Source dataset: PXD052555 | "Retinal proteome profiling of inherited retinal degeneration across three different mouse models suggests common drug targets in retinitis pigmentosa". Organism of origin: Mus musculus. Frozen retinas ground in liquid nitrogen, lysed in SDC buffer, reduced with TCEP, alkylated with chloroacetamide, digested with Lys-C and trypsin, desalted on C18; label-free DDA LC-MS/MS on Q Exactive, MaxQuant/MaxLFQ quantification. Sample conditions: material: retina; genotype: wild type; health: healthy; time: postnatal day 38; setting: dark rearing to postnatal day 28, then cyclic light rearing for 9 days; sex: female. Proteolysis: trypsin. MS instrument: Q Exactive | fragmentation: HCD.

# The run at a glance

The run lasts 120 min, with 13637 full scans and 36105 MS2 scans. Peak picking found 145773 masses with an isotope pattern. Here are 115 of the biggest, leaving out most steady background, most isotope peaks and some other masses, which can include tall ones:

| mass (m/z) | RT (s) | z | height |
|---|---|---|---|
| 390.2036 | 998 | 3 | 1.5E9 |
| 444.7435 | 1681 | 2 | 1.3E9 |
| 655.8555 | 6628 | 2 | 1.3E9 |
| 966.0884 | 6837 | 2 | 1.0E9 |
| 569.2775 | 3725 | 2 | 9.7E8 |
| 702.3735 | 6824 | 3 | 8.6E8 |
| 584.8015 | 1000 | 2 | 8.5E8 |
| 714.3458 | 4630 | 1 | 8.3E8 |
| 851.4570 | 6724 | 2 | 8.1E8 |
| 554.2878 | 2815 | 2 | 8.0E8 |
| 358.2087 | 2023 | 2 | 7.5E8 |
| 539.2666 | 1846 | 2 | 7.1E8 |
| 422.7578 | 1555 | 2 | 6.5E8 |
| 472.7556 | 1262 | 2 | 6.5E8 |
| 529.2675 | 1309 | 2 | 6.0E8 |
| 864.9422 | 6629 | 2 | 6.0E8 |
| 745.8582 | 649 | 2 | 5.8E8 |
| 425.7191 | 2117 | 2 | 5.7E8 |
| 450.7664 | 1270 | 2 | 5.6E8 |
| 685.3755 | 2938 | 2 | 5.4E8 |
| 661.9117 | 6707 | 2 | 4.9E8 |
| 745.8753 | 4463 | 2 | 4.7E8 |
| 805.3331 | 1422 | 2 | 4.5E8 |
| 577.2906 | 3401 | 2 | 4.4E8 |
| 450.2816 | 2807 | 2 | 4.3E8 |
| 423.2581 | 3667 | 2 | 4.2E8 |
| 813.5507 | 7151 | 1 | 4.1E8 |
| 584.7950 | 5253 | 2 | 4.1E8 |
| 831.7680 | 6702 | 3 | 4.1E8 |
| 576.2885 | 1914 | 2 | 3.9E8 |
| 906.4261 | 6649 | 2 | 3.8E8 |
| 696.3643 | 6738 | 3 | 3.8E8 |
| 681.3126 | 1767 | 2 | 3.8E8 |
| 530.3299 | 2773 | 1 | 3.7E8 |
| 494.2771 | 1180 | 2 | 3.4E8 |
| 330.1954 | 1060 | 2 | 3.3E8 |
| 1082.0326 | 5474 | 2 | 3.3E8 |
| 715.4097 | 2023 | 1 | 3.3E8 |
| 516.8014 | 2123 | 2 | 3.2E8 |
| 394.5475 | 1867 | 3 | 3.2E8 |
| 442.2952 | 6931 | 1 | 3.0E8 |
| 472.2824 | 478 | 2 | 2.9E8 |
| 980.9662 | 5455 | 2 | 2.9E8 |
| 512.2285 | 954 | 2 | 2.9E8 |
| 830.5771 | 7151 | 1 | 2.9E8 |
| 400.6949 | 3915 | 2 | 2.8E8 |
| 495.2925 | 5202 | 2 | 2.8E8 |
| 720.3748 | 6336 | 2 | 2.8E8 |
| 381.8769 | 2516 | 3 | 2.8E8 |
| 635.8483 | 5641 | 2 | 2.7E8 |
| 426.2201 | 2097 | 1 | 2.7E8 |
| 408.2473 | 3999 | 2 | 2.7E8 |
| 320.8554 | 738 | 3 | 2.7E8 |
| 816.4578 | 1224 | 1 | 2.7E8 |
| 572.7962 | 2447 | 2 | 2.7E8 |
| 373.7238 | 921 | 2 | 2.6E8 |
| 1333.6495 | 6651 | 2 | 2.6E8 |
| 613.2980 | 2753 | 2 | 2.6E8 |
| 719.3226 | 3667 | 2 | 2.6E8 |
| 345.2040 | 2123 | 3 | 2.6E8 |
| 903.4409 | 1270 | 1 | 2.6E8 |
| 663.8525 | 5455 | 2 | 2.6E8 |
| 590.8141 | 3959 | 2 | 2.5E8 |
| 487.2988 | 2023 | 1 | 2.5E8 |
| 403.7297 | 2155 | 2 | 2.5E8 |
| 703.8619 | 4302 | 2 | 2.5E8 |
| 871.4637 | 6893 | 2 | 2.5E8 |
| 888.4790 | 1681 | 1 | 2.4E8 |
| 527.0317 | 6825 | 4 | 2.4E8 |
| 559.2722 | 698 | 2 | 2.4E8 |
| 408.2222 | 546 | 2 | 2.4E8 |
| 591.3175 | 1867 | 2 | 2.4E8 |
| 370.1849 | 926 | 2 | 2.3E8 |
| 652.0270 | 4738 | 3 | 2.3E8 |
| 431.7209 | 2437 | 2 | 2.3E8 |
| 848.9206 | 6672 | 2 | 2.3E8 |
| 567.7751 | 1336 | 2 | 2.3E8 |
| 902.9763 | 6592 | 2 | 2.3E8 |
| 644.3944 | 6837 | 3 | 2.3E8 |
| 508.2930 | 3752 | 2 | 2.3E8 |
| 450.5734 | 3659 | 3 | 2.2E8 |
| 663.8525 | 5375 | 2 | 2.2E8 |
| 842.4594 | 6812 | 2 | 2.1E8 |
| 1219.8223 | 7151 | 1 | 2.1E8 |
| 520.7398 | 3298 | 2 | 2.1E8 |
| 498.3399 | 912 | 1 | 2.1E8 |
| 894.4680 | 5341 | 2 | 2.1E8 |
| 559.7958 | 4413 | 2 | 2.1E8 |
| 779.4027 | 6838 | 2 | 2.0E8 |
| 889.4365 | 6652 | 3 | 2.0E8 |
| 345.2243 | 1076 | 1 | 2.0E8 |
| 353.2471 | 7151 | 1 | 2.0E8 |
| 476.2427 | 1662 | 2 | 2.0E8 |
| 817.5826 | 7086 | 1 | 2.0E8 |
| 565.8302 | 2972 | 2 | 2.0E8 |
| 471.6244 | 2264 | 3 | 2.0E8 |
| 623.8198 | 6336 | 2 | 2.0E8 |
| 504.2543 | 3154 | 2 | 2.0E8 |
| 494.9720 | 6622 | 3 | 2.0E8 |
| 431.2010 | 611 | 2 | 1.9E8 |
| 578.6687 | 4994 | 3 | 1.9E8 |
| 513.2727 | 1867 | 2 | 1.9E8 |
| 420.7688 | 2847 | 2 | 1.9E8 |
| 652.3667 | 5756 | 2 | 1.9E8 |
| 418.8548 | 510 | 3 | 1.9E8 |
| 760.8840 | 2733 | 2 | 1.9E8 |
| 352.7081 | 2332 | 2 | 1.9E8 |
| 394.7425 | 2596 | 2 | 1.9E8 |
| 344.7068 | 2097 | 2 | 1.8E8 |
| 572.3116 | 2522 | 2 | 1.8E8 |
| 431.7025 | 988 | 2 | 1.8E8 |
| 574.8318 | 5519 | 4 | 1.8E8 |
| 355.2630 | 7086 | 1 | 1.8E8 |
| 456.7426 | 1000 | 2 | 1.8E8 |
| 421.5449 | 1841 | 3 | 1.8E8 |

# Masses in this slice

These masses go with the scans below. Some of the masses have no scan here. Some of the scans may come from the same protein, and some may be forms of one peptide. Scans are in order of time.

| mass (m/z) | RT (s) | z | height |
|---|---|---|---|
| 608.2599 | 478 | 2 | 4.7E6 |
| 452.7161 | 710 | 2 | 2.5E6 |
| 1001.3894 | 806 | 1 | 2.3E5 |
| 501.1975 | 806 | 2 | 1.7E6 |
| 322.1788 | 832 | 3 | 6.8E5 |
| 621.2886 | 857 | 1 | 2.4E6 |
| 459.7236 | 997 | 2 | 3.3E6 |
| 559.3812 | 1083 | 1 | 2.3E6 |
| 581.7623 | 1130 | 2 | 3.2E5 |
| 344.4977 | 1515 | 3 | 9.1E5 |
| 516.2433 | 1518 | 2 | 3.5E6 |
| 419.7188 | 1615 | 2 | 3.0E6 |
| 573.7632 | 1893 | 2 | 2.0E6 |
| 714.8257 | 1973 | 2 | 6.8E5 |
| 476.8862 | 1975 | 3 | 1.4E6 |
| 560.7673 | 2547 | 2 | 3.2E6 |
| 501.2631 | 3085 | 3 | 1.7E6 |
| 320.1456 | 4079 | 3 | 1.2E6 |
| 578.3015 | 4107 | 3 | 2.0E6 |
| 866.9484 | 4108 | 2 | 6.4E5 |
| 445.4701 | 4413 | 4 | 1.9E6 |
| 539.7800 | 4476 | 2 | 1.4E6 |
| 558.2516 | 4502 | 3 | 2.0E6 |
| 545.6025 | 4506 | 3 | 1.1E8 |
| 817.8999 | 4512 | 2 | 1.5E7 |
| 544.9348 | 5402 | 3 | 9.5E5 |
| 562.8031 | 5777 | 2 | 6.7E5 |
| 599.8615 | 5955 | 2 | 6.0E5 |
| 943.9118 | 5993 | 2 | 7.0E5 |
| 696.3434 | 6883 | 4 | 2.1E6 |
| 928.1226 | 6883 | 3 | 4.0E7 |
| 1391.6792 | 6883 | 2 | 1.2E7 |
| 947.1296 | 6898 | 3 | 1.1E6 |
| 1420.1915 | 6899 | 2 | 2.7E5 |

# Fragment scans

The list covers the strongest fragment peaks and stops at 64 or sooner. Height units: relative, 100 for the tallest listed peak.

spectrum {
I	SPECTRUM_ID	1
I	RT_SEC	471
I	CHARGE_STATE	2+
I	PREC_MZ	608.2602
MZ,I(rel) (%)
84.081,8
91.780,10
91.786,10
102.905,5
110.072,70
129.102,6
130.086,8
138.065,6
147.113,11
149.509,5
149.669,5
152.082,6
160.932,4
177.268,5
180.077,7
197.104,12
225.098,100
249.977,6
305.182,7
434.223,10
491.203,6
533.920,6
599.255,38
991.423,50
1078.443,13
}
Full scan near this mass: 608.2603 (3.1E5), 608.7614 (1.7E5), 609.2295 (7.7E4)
Peptide: HSPTEDDESAK
How sure: secure, 99%
Marked peaks: imm. K-NH3 84.081 | imm. H 110.072 | y1-H2O 129.102 | y1-NH3 130.086 | y1 147.113 | a2 197.104 | b2 225.098 | y3 305.182 | y4 434.223 | p-H2O++ 599.255 | y9 991.423

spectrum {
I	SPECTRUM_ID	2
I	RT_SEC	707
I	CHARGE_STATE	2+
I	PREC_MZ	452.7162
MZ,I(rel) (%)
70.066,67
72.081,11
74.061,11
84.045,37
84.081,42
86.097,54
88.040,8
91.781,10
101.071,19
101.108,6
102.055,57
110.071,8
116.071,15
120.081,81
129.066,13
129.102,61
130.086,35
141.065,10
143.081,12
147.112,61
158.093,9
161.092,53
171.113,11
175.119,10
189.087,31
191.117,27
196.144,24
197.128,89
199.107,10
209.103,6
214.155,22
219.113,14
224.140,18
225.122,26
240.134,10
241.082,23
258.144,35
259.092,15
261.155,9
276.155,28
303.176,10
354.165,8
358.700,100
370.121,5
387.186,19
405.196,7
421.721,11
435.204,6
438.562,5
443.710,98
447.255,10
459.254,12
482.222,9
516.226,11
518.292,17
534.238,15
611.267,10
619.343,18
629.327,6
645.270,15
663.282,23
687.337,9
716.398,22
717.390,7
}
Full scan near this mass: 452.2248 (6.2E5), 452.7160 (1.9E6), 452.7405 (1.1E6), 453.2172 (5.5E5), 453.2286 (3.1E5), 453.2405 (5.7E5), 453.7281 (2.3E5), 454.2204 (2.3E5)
Peptide: QLEEEEK
How sure: secure, 99%
Marked peaks: imm. E-H2O 84.045 | imm. K-NH3 84.081 | imm. L/I 86.097 | a1 101.071 | imm. K 101.108 | imm. E 102.055 | y1-H2O 129.102 | y1-NH3 130.086 | y1 147.112 | a2 214.155 | b2-H2O 224.140 | b2-NH3 225.122 | y2-H2O 258.144 | y2 276.155 | b3-NH3 354.165 | y3-H2O 387.186 | y3 405.196 | p-H2O++ 443.710 | b4-H2O 482.222 | y4-H2O 516.226 | y4 534.238 | b5-H2O 611.267 | y5-H2O 645.270 | y5 663.282

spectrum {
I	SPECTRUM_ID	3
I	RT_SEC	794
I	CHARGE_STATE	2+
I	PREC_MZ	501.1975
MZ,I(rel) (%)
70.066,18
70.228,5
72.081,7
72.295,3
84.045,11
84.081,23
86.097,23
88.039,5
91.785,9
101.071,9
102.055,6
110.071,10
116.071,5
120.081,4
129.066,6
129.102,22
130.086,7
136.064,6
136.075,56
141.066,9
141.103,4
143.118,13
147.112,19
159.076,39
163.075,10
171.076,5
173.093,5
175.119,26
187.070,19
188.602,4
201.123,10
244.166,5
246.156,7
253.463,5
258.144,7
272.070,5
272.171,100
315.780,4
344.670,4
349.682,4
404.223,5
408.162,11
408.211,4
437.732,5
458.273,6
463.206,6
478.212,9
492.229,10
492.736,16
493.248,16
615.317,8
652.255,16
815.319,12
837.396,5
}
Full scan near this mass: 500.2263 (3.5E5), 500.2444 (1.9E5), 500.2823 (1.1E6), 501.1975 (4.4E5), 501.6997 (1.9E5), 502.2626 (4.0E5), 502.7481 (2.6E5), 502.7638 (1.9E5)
Peptide: DAYC[Carbamidomethyl]SEEK
How sure: probable, 95%
Marked peaks: imm. E-H2O 84.045 | imm. K-NH3 84.081 | a1 88.039 | imm. E 102.055 | y1-H2O 129.102 | y1-NH3 130.086 | imm. Y 136.075 | y1 147.112 | a2 159.076 | b2 187.070 | y2-H2O 258.144 | y6++ 408.162 | y4 492.229 | y5 652.255 | y6 815.319

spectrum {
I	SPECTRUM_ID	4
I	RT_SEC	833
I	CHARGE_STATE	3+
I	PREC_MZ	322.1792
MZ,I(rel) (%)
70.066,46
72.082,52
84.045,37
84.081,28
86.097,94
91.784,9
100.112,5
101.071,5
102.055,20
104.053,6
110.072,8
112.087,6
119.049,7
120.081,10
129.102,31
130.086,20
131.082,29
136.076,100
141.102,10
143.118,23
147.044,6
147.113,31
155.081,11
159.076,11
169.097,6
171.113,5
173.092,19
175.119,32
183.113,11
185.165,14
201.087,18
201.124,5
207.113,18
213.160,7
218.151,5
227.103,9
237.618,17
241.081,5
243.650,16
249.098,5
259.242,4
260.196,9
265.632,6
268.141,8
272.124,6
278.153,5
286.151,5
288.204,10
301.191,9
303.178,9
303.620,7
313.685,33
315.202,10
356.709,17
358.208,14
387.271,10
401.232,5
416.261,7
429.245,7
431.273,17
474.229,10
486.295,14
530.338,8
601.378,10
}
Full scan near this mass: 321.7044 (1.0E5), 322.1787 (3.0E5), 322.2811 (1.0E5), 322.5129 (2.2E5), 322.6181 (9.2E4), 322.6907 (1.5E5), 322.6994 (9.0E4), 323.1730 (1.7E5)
Peptide: YAEAVGRAK
How sure: secure, 99%
Marked peaks: imm. V 72.082 | imm. E-H2O 84.045 | imm. K-NH3 84.081 | imm. E 102.055 | imm. R-NH3 112.087 | y1-H2O 129.102 | y1-NH3 130.086 | imm. Y 136.076 | y1 147.113 | y2-NH3 201.124 | a2 207.113 | y2 218.151 | internal AEA 272.124 | y6++ 301.191 | y7-H2O++ 356.709 | y8++ 401.232 | y4 431.273 | y5 530.338 | y6 601.378

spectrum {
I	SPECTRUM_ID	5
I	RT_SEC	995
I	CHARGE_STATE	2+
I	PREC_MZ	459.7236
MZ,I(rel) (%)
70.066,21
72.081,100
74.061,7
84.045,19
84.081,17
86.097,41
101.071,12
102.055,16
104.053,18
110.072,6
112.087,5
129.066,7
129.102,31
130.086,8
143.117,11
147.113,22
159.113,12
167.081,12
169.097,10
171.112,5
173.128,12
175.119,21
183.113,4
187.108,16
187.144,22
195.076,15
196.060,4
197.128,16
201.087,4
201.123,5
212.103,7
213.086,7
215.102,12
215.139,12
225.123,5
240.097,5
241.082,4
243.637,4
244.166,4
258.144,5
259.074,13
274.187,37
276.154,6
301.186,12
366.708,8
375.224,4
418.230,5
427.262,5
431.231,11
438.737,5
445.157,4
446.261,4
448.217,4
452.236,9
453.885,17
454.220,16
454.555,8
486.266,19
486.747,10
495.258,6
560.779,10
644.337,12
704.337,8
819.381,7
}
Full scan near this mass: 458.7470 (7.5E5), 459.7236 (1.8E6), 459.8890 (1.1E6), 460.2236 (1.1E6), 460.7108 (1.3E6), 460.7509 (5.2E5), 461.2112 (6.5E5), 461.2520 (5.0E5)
Peptide: VDEEAVEK
How sure: secure, 99%
Marked peaks: imm. V 72.081 | imm. E-H2O 84.045 | imm. K-NH3 84.081 | imm. E 102.055 | y1-H2O 129.102 | y1-NH3 130.086 | y1 147.113 | a2 187.108 | b2 215.102 | y2-H2O 258.144 | y2 276.154 | y3 375.224 | internal DEEA 445.157 | y4 446.261 | y6 704.337 | y7 819.381

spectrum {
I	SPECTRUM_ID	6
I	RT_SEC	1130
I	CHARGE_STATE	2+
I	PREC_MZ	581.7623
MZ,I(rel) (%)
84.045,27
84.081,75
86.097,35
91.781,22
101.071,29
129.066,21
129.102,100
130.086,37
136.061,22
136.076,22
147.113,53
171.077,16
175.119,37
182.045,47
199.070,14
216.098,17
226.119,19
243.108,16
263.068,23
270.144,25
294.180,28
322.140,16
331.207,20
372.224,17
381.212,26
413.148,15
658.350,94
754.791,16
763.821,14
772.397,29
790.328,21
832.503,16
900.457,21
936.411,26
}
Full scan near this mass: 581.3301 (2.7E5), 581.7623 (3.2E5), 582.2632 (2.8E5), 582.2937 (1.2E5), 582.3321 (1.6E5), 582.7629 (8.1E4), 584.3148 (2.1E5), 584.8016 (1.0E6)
Peptide: DM[Oxidation]QNPETGVR
How sure: secure, 99%
Marked peaks: imm. E-H2O 84.045 | imm. Q 101.071 | y1 175.119 | b2-CH4SO 199.070 | b2 263.068 | y3 331.207 | y6 658.350 | y7 772.397 | y8 900.457

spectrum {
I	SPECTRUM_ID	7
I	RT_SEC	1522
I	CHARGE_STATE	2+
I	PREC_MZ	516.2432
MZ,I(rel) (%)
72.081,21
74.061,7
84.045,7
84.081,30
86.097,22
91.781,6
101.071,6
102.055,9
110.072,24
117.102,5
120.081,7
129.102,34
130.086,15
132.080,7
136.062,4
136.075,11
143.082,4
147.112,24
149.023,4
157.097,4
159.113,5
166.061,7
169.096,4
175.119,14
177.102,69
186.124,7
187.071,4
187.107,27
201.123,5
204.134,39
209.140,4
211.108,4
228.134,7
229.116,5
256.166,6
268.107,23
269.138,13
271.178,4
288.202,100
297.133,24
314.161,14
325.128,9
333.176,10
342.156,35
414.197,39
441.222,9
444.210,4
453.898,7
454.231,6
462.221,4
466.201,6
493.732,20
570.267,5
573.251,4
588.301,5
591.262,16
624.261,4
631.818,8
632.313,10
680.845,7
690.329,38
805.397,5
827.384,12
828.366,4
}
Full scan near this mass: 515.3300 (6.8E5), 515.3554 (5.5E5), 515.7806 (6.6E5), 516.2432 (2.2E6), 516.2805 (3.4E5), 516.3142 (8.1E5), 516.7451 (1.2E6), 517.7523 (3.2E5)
Peptide: [Carbamidomethyl]-FHVEEEGK
How sure: probable, 90%
Marked peaks: imm. V 72.081 | imm. E-H2O 84.045 | imm. K-NH3 84.081 | imm. E 102.055 | imm. H 110.072 | imm. F 120.081 | y1-H2O 129.102 | y1-NH3 130.086 | y1 147.112 | a1 177.102 | y2-H2O 186.124 | internal EG 187.071 | y2-NH3 187.107 | internal VE-CO 201.123 | y2 204.134 | internal VE-H2O 211.108 | internal VE 229.116 | a2 314.161 | y3 333.176 | b2 342.156 | y7++ 414.197 | b3 441.222 | y4-H2O 444.210 | y4 462.221 | b4 570.267 | y5-H2O 573.251 | y5 591.262 | y6 690.329 | y7 827.384

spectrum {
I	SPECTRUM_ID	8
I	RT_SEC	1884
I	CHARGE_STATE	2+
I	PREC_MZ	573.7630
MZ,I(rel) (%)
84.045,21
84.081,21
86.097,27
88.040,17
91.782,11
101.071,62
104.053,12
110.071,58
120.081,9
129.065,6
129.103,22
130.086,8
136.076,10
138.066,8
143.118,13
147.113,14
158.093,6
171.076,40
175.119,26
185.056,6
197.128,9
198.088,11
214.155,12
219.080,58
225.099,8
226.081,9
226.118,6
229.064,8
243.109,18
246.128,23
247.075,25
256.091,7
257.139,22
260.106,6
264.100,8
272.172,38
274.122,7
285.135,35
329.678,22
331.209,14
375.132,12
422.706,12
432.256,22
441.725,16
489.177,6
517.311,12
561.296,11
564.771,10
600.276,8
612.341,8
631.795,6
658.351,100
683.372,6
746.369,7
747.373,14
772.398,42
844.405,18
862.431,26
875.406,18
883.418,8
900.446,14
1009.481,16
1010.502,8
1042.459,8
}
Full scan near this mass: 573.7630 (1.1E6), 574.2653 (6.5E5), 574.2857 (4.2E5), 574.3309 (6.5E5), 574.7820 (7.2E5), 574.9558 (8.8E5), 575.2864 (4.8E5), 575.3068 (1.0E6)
Relative to scan 6, this peptide measures about 16.00 Da lighter. The peaks in common include scan 6's y1, y3, y6, y7 and y8. Moved by the same mass: that scan's b2 to 247.075.
Peptide: DMQNPETGVR
How sure: secure, 99%
Marked peaks: imm. E-H2O 84.045 | a1 88.040 | imm. Q 101.071 | imm. M 104.053 | y1-NH3 158.093 | y1 175.119 | a2 219.080 | b2-H2O 229.064 | b2 247.075 | y6++ 329.678 | y3 331.209 | b3 375.132 | y4 432.256 | y8-H2O++ 441.725 | b4 489.177 | y5 561.296 | y6 658.351 | y7 772.398 | y8-NH3 883.418 | y8 900.446

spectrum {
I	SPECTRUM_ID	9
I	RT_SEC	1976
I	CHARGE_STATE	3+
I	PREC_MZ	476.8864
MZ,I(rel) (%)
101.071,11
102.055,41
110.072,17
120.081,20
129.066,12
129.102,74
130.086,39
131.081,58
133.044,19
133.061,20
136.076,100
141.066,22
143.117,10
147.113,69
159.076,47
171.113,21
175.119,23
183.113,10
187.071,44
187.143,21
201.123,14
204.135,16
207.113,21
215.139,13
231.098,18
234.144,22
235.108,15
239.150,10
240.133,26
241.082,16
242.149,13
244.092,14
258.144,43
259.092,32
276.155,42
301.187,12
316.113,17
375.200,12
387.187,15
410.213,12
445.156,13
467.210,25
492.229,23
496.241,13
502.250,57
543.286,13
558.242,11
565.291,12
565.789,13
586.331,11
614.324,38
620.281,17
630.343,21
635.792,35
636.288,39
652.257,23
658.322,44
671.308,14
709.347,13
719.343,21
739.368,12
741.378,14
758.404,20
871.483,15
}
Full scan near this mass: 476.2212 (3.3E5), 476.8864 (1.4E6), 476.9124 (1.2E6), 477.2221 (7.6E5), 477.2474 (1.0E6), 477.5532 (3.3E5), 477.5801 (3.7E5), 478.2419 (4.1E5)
Relative to scan 3, this peptide measures about 427.26 Da heavier. The peaks in common include scan 3's y1, y4 and y5. Moved by the same mass: scan 3's b2 to 614.324 (b6 here).
Peptide: SALRDAYC[Carbamidomethyl]SEEK
How sure: secure, 99%
Marked peaks: imm. E 102.055 | y1-H2O 129.102 | y1-NH3 130.086 | a2 131.081 | imm. C(cam) 133.044 | imm. Y 136.076 | b2-H2O 141.066 | y1 147.113 | b2 159.076 | y2-H2O 258.144 | y2 276.155 | y3-H2O 387.187 | y4 492.229 | b5 543.286 | a6 586.331 | b6 614.324 | y10++ 635.792 | y10++ M+1 636.288 | y5 652.257 | y11++ 671.308
Probable co-eluting peptide: IGEEEIQKPEEK [z=3] - b2 171.113 | y4 502.250 | b5 558.242 | y5 630.343 | y6 758.404 | y7 871.483

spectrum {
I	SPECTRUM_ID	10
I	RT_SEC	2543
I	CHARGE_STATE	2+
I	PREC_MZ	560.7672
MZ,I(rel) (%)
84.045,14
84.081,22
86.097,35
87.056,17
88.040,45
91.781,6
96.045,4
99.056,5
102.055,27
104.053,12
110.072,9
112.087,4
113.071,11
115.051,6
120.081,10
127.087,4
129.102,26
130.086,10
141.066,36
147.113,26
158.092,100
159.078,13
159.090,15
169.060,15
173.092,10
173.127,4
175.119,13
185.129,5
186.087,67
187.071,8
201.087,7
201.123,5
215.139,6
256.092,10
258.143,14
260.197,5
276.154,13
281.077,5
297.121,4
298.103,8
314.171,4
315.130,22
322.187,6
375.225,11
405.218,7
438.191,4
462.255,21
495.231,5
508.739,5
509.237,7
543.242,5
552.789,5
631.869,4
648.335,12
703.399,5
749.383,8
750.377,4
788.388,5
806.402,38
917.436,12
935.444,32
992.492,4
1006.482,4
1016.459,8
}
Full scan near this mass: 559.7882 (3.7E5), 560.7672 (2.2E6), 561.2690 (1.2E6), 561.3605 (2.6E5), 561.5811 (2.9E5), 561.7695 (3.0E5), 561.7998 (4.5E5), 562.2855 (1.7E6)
Peptide: NAEGTWSVEK
How sure: secure, 99%
Marked peaks: imm. E-H2O 84.045 | imm. K-NH3 84.081 | a1 87.056 | imm. E 102.055 | y1-H2O 129.102 | y1-NH3 130.086 | y1 147.113 | a2 158.092 | imm. W 159.090 | b2-NH3 169.060 | internal AE-CO 173.092 | b2 186.087 | internal EG 187.071 | internal AE 201.087 | y2-H2O 258.143 | y2 276.154 | b3-H2O 297.121 | b3-NH3 298.103 | b3 315.130 | y3 375.225 | y4 462.255 | y9-NH3++ 495.231 | y5 648.335 | y6 749.383 | y7-H2O 788.388 | y7 806.402 | y8-H2O 917.436 | y8 935.444 | y9 1006.482

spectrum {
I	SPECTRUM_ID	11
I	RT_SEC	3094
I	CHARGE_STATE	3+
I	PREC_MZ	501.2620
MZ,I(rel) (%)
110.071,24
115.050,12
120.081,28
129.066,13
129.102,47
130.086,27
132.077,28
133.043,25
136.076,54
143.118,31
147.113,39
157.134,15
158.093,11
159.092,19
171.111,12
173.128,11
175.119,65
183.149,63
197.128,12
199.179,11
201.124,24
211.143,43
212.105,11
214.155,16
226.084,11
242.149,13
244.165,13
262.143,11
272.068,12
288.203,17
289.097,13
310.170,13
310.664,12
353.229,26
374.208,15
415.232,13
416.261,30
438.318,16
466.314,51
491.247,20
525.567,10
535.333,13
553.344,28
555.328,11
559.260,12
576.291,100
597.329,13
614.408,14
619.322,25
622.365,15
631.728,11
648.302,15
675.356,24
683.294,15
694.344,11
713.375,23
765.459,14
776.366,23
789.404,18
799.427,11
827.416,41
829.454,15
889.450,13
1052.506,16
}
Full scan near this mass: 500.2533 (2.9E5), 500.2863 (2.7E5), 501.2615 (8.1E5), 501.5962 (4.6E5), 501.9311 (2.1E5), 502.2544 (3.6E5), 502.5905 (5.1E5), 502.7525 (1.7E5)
Peptide: RPVISC[Carbamidomethyl]NVC[Carbamidomethyl]QIR
How sure: secure, 99%
Marked peaks: imm. C(cam) 133.043 | y1-NH3 158.093 | y1 175.119 | y2 288.203 | b3 353.229 | y3 416.261 | a4 438.318 | b4 466.314 | b5-H2O 535.333 | b5 553.344 | y4-NH3 559.260 | y4 576.291 | y5 675.356 | b6 713.375 | y6 789.404 | a7 799.427 | b7 827.416

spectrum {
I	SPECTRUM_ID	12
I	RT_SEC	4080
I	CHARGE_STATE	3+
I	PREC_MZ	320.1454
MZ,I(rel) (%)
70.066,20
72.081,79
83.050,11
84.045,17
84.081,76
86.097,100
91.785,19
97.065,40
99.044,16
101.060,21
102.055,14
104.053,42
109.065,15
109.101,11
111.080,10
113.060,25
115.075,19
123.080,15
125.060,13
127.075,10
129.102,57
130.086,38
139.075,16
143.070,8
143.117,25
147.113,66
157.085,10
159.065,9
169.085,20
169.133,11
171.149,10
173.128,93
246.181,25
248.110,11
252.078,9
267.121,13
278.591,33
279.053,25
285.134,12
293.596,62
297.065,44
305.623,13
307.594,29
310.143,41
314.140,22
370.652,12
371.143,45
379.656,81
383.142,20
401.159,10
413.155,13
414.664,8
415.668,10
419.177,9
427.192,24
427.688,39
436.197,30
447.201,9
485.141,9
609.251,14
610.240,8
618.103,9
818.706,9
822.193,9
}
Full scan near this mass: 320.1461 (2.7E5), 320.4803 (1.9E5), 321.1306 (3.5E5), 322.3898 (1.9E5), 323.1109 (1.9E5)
Peptide: SLMDEVVK plus a calcium ion in place of two protons (+37.947 Da), site not determined
How sure: probable, 90%
Marked peaks: imm. V 72.081 | imm. E-H2O 84.045 | imm. K-NH3 84.081 | imm. L/I 86.097 | imm. E 102.055 | imm. M 104.053 | y1-H2O 129.102 | y1-NH3 130.086 | y1 147.113 | y3++ 173.128 | y2 246.181 | y5-NH3++ 305.623 | y5++ 314.140 | y6-H2O++ 370.652 | y6-NH3++ 371.143 | y6++ 379.656 | y7-H2O++ 427.192 | y7-NH3++ 427.688 | y7++ 436.197 | b4 485.141 | y5-H2O 609.251 | y5-NH3 610.240

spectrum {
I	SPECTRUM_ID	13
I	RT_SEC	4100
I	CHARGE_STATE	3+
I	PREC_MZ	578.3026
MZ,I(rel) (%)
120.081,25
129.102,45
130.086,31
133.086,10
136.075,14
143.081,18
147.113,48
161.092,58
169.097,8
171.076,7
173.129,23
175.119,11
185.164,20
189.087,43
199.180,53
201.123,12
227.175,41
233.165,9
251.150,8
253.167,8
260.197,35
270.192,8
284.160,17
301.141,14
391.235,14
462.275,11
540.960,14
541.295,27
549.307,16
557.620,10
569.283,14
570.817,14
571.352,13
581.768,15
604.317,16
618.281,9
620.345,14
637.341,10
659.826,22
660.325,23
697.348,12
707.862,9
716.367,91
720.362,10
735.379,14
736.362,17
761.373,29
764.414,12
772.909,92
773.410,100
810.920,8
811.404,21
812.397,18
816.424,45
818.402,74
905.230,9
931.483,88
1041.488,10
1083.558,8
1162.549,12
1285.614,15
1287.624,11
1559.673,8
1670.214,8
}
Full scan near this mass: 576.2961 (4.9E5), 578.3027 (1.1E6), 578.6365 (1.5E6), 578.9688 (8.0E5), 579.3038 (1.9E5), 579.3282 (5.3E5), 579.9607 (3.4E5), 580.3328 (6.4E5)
Peptide: TSILRPGGSEDASAMLK
How sure: secure, 99%
Marked peaks: y1-H2O 129.102 | y1-NH3 130.086 | y1 147.113 | a2 161.092 | b2-H2O 171.076 | b2 189.087 | y2 260.197 | b3-H2O 284.160 | y3 391.235 | y4 462.275 | y5 549.307 | b5 571.352 | y12++ 581.768 | y6 620.345 | y13++ 659.826 | y13++ M+1 660.325 | y14-NH3++ 707.862 | y14++ 716.367 | y7 735.379 | y15++ 772.909 | y15++ M+1 773.410 | y16++ 816.424 | y12 1162.549

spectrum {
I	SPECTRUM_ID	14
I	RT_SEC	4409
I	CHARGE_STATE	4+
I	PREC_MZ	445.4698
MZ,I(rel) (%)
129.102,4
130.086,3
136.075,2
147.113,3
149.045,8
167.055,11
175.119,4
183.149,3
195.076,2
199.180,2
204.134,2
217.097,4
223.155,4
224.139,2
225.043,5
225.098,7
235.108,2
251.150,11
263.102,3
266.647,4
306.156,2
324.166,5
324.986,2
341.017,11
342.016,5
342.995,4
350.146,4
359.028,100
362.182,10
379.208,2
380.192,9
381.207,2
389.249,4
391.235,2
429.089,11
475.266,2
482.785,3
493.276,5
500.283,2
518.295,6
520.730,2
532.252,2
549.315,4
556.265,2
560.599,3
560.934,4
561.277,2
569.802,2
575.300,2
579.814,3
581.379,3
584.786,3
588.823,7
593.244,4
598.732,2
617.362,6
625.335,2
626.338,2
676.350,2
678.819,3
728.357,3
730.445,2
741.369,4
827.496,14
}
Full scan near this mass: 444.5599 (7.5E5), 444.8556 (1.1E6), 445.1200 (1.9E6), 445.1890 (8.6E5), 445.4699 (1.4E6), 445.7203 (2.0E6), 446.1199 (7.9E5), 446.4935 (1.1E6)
Peptide: unknown

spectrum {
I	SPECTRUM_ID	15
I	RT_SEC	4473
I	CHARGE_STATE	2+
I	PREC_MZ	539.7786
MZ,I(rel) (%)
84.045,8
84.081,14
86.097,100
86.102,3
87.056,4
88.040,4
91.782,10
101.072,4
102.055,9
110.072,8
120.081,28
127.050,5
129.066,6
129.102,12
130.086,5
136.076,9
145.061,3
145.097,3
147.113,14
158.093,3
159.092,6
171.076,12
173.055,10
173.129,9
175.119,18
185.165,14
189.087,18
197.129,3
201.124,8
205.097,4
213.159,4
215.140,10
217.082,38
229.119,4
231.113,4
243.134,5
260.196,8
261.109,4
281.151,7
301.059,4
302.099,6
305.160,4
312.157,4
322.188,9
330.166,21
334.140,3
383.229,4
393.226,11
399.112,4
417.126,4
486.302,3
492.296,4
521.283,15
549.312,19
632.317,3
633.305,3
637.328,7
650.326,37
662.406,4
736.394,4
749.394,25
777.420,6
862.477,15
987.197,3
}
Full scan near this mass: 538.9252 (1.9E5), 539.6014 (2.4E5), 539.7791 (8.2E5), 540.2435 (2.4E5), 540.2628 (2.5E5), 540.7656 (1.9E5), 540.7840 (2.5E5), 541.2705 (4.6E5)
Peptide: TDLVEQAFR
How sure: secure, 99%
Marked peaks: imm. E-H2O 84.045 | imm. L/I 86.097 | imm. D 88.040 | imm. Q 101.072 | imm. E 102.055 | imm. F 120.081 | y1-NH3 158.093 | y1 175.119 | internal LV-CO 185.165 | a2 189.087 | internal DL-CO 201.124 | internal LV 213.159 | b2 217.082 | internal DL 229.119 | y2-NH3 305.160 | b3-H2O 312.157 | y2 322.188 | b3 330.166 | y3 393.226 | y4 521.283 | y5-H2O 632.317 | y5-NH3 633.305 | y5 650.326 | y6 749.394 | y7 862.477

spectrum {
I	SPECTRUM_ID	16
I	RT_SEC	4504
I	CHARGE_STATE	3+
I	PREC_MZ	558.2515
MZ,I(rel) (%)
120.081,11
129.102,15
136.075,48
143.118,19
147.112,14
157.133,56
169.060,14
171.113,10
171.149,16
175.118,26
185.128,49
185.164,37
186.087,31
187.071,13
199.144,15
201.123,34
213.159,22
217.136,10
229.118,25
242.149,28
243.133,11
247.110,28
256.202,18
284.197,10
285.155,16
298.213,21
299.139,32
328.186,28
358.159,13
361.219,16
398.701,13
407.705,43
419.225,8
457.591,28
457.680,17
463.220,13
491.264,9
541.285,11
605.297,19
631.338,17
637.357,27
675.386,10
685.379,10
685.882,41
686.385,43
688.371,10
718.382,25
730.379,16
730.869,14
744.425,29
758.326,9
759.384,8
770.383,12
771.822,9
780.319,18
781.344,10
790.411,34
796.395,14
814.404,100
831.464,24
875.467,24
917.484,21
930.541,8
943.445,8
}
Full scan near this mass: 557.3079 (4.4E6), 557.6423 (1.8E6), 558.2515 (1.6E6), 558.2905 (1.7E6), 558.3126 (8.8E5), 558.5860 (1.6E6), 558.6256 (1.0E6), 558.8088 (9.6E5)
Peptide: LGDVYVNDAFGTAHR with a calcium ion in place of two protons (+37.947 Da); the site is not settled
How sure: outside chance, 30%
Competing matches: anything else, favoured, 70%
Marked peaks: imm. F 120.081 | imm. Y 136.075 | a2 143.118 | b2 171.113 | y1 175.118 | y5 541.285 | y7 759.384 | y14-NH3++ 771.822 | y14++ 780.319

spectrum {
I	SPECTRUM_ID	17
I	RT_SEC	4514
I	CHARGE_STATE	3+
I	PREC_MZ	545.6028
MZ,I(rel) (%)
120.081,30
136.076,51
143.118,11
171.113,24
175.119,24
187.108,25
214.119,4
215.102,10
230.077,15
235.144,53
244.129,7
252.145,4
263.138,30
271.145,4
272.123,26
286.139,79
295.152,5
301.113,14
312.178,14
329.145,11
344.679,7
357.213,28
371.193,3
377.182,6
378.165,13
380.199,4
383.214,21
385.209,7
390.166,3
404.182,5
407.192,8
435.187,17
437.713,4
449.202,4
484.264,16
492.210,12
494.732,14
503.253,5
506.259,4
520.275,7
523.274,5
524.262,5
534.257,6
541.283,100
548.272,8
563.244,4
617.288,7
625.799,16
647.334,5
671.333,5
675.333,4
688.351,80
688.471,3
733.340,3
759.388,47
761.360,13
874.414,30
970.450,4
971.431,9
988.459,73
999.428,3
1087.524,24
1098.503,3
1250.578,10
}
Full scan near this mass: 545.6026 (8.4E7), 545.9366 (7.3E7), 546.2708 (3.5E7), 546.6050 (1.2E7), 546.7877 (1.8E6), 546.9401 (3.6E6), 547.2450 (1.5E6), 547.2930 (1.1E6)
Peptide: LGDVYVNDAFGTAHR
How sure: secure, 99%
Marked peaks: imm. F 120.081 | imm. Y 136.076 | a2 143.118 | b2 171.113 | y1 175.119 | internal DV-CO 187.108 | internal VN 214.119 | internal DV 215.102 | internal ND 230.077 | internal VY-CO 235.144 | internal VY 263.138 | y5++ 271.145 | internal GDV 272.123 | b3 286.139 | y2-NH3 295.152 | internal NDA 301.113 | y2 312.178 | internal VND 329.145 | y6++ 344.679 | a4 357.213 | y7-H2O++ 371.193 | internal YVN 377.182 | internal DVY 378.165 | y7++ 380.199 | y3 383.214 | b4 385.209 | internal GDVY 435.187 | y8++ 437.713 | y4 484.264 | internal YVND 492.210 | y9++ 494.732 | a5 520.275 | y5-H2O 523.274 | y5-NH3 524.262 | y5 541.283 | b5 548.272 | y11-NH3++ 617.288 | y11++ 625.799 | b6 647.334 | y12++ 675.333 | y6 688.351 | y7 759.388 | y14++ 761.360 | y8 874.414 | y9-H2O 970.450 | y9-NH3 971.431 | y9 988.459 | y10 1087.524

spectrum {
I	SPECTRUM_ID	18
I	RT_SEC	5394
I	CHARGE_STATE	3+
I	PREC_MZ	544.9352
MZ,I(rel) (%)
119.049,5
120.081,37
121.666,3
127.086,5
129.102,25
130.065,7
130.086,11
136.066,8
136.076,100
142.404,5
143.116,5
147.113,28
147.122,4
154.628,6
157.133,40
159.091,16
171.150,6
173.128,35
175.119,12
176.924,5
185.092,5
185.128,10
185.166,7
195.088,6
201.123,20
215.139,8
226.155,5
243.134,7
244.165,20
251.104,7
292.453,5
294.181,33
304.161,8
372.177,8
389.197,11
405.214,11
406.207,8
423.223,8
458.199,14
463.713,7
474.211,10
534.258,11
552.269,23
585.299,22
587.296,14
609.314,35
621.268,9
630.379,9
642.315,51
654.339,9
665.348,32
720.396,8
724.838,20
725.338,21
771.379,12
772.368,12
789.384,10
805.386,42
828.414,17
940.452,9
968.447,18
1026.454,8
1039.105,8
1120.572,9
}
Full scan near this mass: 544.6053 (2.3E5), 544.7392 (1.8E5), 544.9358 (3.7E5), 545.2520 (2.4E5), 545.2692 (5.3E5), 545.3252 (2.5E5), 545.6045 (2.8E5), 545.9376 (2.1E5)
Peptide: AIDRADYYLEEFK
How sure: secure, 99%
Marked peaks: imm. F 120.081 | y1-H2O 129.102 | y1-NH3 130.086 | imm. Y 136.076 | y1 147.113 | a2 157.133 | b2 185.128 | internal LE-CO 215.139 | internal LE 243.134 | y2 294.181 | internal LEE 372.177 | y3-H2O 405.214 | y3 423.223 | internal DRAD 458.199 | y4-H2O 534.258 | y4 552.269 | b6 642.315 | y5 665.348 | y11++ 724.838 | y11++ M+1 725.338 | y12-H2O++ 772.368 | b7 805.386 | y6 828.414 | a8 940.452 | b8 968.447

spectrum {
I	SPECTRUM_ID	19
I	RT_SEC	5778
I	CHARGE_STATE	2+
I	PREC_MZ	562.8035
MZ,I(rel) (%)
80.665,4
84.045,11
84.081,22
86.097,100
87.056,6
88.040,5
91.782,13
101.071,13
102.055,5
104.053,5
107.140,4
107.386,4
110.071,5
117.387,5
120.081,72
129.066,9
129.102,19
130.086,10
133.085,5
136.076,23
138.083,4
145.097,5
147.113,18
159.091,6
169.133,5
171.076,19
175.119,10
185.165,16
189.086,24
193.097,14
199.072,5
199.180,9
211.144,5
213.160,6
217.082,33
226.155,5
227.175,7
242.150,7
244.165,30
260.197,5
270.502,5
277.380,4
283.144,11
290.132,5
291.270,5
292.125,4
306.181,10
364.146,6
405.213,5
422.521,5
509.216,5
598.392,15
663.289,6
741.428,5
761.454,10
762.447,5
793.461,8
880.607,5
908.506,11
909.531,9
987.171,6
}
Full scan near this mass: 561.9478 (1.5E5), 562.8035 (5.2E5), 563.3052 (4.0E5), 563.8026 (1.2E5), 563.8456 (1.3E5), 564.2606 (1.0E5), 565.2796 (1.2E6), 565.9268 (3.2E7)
Peptide: TDFYLQLPK
How sure: secure, 99%
Marked peaks: imm. Q-NH3 84.045 | imm. K-NH3 84.081 | imm. L/I 86.097 | imm. D 88.040 | imm. Q 101.071 | imm. F 120.081 | y1-H2O 129.102 | y1-NH3 130.086 | imm. Y 136.076 | y1 147.113 | a2 189.086 | b2-H2O 199.072 | internal LP 211.144 | b2 217.082 | y2-H2O 226.155 | internal LQ 242.150 | y2 244.165 | b3 364.146 | internal YLQ 405.213 | y5 598.392 | y6 761.454

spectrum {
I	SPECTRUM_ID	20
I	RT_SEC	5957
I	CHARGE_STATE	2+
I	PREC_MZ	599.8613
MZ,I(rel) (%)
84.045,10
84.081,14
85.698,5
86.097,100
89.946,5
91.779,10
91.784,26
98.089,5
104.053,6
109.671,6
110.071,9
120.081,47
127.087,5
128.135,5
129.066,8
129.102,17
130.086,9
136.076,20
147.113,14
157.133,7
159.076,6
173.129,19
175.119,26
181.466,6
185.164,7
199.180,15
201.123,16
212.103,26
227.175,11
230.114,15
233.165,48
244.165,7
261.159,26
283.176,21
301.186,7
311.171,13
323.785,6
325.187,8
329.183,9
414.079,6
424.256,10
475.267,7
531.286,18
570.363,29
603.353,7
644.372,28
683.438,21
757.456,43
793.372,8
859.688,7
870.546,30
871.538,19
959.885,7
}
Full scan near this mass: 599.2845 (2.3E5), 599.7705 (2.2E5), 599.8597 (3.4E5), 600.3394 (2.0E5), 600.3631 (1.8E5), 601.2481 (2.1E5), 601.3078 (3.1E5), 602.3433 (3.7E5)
Peptide: AGTVILLENLR
How sure: secure, 99%
Marked peaks: imm. E-H2O 84.045 | imm. L/I 86.097 | b2 129.066 | y1 175.119 | b3-H2O 212.103 | b3 230.114 | a4 301.186 | b4-H2O 311.171 | b4 329.183 | b5-H2O 424.256 | y4 531.286 | y5 644.372 | y6 757.456 | y7 870.546

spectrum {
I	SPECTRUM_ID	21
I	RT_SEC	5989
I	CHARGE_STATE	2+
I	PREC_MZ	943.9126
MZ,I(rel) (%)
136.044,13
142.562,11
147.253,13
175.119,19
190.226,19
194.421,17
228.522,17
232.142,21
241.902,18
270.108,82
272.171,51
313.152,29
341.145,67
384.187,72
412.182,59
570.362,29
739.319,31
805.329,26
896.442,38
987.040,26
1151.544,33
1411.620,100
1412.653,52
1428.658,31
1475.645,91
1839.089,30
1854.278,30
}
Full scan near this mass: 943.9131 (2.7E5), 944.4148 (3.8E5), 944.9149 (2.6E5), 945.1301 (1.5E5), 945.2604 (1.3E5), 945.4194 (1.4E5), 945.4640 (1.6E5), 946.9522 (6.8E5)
Peptide: PGDAAPM[Oxidation]GYDFWYQPR
How sure: favoured, 70%
Competing matches: PGDAAP[Oxidation]MGYDFWYQPR, outside chance, 20%
Marked peaks for the leading candidate: y1 175.119 | b3 270.108 | y2 272.171 | a4 313.152 | b4 341.145 | a5 384.187 | b5 412.182 | y6 896.442 | y11 1475.645

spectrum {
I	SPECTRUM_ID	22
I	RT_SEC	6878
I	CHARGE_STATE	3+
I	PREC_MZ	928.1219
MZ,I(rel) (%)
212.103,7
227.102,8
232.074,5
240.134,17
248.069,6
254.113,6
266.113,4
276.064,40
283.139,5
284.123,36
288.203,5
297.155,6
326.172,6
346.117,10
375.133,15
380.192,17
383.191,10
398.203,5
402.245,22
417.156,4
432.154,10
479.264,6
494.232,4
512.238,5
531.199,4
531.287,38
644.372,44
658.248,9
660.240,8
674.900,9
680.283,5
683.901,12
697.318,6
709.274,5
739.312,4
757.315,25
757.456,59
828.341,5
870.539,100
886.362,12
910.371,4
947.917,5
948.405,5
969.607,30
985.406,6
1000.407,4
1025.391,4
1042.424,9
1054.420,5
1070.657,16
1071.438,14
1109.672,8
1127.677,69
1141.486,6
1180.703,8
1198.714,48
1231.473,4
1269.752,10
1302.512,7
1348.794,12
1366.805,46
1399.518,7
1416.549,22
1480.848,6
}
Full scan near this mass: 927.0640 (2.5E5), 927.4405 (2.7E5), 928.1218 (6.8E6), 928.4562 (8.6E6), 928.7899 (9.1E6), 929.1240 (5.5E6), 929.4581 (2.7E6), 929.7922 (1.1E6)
Compared with scan 20, this peptide measures about 1583.64 Da heavier. Shared peaks include scan 20's y4, y5, y6 and y7.
Peptide: DC[Carbamidomethyl]VGPEVENAC[Carbamidomethyl]ANPAAGTVILLENLR
How sure: secure, 99%
Marked peaks: internal NP 212.103 | internal PE 227.102 | internal AC[Carbamidomethyl] 232.074 | internal PAA 240.134 | a2 248.069 | internal GPE-H2O 266.113 | b2 276.064 | internal ANP 283.139 | internal GPE 284.123 | y2 288.203 | internal PAAG 297.155 | internal PEV 326.172 | internal NAC[Carbamidomethyl] 346.117 | b3 375.133 | internal VGPE 383.191 | internal PAAGT 398.203 | y3 402.245 | internal NAC[Carbamidomethyl]A 417.156 | b4 432.154 | y4 531.287 | y5 644.372 | b6 658.248 | y13-H2O++ 674.900 | y13++ 683.901 | b7-H2O 739.312 | b7 757.315 | y6 757.456 | y7 870.539 | b8 886.362 | y8 969.607 | b9 1000.407 | b10-NH3 1054.420 | y9 1070.657 | b10 1071.438 | y10-H2O 1109.672 | y10 1127.677 | y11-H2O 1180.703 | y11 1198.714 | b11 1231.473 | y12 1269.752 | b12 1302.512 | y13-H2O 1348.794 | y13 1366.805 | b13-NH3 1399.518 | b13 1416.549 | y14 1480.848

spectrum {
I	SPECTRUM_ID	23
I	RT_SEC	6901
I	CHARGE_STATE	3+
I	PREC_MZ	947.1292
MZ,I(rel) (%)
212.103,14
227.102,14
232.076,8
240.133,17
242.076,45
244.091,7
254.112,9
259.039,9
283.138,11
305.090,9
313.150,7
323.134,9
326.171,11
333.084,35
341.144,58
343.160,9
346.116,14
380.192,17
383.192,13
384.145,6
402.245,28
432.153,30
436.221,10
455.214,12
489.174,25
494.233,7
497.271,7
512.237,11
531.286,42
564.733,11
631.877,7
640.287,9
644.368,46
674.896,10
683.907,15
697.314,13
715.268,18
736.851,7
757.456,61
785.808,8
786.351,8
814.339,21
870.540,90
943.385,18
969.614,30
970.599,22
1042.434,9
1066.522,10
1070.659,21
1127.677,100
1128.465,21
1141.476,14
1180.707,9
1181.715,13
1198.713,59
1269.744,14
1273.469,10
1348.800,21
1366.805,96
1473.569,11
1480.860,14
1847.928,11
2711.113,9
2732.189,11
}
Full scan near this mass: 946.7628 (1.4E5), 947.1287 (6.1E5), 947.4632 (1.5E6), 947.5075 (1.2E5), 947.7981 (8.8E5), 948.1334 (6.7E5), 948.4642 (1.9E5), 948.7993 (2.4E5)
Against scan 22, the neutral mass is about 57.02 Da heavier. Shared peaks include scan 22's y8, y9, y10, y11, y12, y13, y13++ and y14. Moved by the same mass: scan 22's b2 to 333.084, b3 to 432.153, b4 to 489.174, b6 to 715.268, b7 to 814.339.
Peptide: [Carbamidomethyl]-DC[Carbamidomethyl]VGPEVENAC[Carbamidomethyl]ANPAAGTVILLENLR
How sure: probable, 85%
Competing matches: D[Carbamidomethyl]C[Carbamidomethyl]VGPEVENAC[Carbamidomethyl]ANPAAGTVILLENLR, outside chance, 5%
Marked peaks for the leading candidate: internal NP 212.103 | internal PE 227.102 | internal AC[Carbamidomethyl] 232.076 | internal PAA 240.133 | internal EN 244.091 | internal ANP 283.138 | a2 305.090 | internal PEV 326.171 | b2 333.084 | internal VEN 343.160 | internal NAC[Carbamidomethyl] 346.116 | internal VGPE 383.192 | y3 402.245 | b3 432.153 | internal PEVE 455.214 | b4 489.174 | internal PAAGTV 497.271 | y4 531.286 | y5 644.368 | y13-H2O++ 674.896 | y13++ 683.907 | b6 715.268 | y6 757.456 | b7 814.339 | y7 870.540 | b8 943.385 | y8 969.614 | y9 1070.659 | y10 1127.677 | b10 1128.465 | y11-H2O 1180.707 | y11-H2O M+1 1181.715 | y11 1198.713 | y12 1269.744 | y13-H2O 1348.800 | y13 1366.805 | b13 1473.569 | y14 1480.860

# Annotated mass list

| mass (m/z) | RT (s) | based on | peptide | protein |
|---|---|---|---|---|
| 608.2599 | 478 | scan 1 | HSPTEDDESAK | Map1b |
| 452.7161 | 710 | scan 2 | QLEEEEK | Rgs9 (or a close relative) |
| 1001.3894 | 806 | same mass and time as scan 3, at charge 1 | DAYC[Carbamidomethyl]SEEK | Map1b |
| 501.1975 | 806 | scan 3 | DAYC[Carbamidomethyl]SEEK | Map1b |
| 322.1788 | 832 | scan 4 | YAEAVGRAK | Pgk1 |
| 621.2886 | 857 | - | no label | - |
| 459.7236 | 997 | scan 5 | VDEEAVEK | Baz1b |
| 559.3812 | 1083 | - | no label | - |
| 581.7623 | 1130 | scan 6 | DM[Oxidation]QNPETGVR | Rgs9 |
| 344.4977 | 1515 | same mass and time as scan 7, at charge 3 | [Carbamidomethyl]-FHVEEEGK | Pgk1 (or a close relative) |
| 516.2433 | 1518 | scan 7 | [Carbamidomethyl]-FHVEEEGK | Pgk1 (or a close relative) |
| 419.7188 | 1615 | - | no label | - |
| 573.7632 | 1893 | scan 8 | DMQNPETGVR | Rgs9 |
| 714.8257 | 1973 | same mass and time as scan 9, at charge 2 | SALRDAYC[Carbamidomethyl]SEEK | Map1b |
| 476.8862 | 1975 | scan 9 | SALRDAYC[Carbamidomethyl]SEEK | Map1b |
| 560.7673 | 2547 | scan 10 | NAEGTWSVEK | Selenbp1 |
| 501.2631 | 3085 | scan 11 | RPVISC[Carbamidomethyl]NVC[Carbamidomethyl]QIR | Znf385a |
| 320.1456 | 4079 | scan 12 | SLMDEVVK with a calcium ion in place of two protons (+37.947 Da); the site is not settled | Pgk1 |
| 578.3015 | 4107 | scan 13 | TSILRPGGSEDASAMLK | Thop1 |
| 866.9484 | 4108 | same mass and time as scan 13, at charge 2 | TSILRPGGSEDASAMLK | Thop1 |
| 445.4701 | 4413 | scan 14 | no label | - |
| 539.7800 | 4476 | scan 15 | TDLVEQAFR | Pcmtd2 |
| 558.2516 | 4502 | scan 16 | LGDVYVNDAFGTAHR and a calcium ion in place of two protons (+37.947 Da), position not fixed by the fragments (only a guess) | Pgk1 (or a close relative), if the peptide is right |
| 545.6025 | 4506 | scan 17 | LGDVYVNDAFGTAHR | Pgk1 (or a close relative) |
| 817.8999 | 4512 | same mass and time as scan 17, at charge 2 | LGDVYVNDAFGTAHR | Pgk1 (or a close relative) |
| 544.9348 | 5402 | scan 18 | AIDRADYYLEEFK | Pcmtd2 |
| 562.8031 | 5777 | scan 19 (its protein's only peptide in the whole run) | TDFYLQLPK | Mapda (rests on one peptide) |
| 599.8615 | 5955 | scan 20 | AGTVILLENLR | Pgk1 |
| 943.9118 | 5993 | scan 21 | PGDAAPM[Oxidation]GYDFWYQPR (site uncertain) | Selenbp1 |
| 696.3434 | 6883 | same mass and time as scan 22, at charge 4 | DC[Carbamidomethyl]VGPEVENAC[Carbamidomethyl]ANPAAGTVILLENLR | Pgk1 |
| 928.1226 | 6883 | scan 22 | DC[Carbamidomethyl]VGPEVENAC[Carbamidomethyl]ANPAAGTVILLENLR | Pgk1 |
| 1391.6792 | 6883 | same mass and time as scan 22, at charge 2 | DC[Carbamidomethyl]VGPEVENAC[Carbamidomethyl]ANPAAGTVILLENLR | Pgk1 |
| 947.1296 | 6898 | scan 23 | [Carbamidomethyl]-DC[Carbamidomethyl]VGPEVENAC[Carbamidomethyl]ANPAAGTVILLENLR (site uncertain) | Pgk1 |
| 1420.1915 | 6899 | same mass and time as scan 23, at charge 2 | [Carbamidomethyl]-DC[Carbamidomethyl]VGPEVENAC[Carbamidomethyl]ANPAAGTVILLENLR (site uncertain) | Pgk1 |

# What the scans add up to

- Scans 1, 3 and 9: 3 peptides of Microtubule-associated protein 1B (Map1b, P14873). These scans cover residues 966-976 and 1217-1228 of its 2464 residues.
- Scans 2, 6 and 8: 2 peptides of Regulator of G-protein signaling 9 (Rgs9, O54828). These scans cover residues 26-35 and 448-454 of its 675 residues. 1 of the peptides could also come from a close relative.
- Scans 4, 7, 12, 17, 20, 22 and 23: 6 peptides of Phosphoglycerate kinase 1 (Pgk1, P09411). These scans cover residues 98-131, 157-171, 324-332 and 354-361 of its 417 residues. 2 of the peptides could also come from a close relative. Scan 16 may belong here too.
- Scans 10 and 21: 2 peptides of Methanethiol oxidase (Selenbp1, P17563). These scans cover residues 180-195 and 280-289 of its 472 residues.
- Scans 15 and 18: 2 peptides of Protein-L-isoaspartate O-methyltransferase domain-containing protein 2 (Pcmtd2, Q8BHD8). These scans cover residues 26-47 of its 359 residues.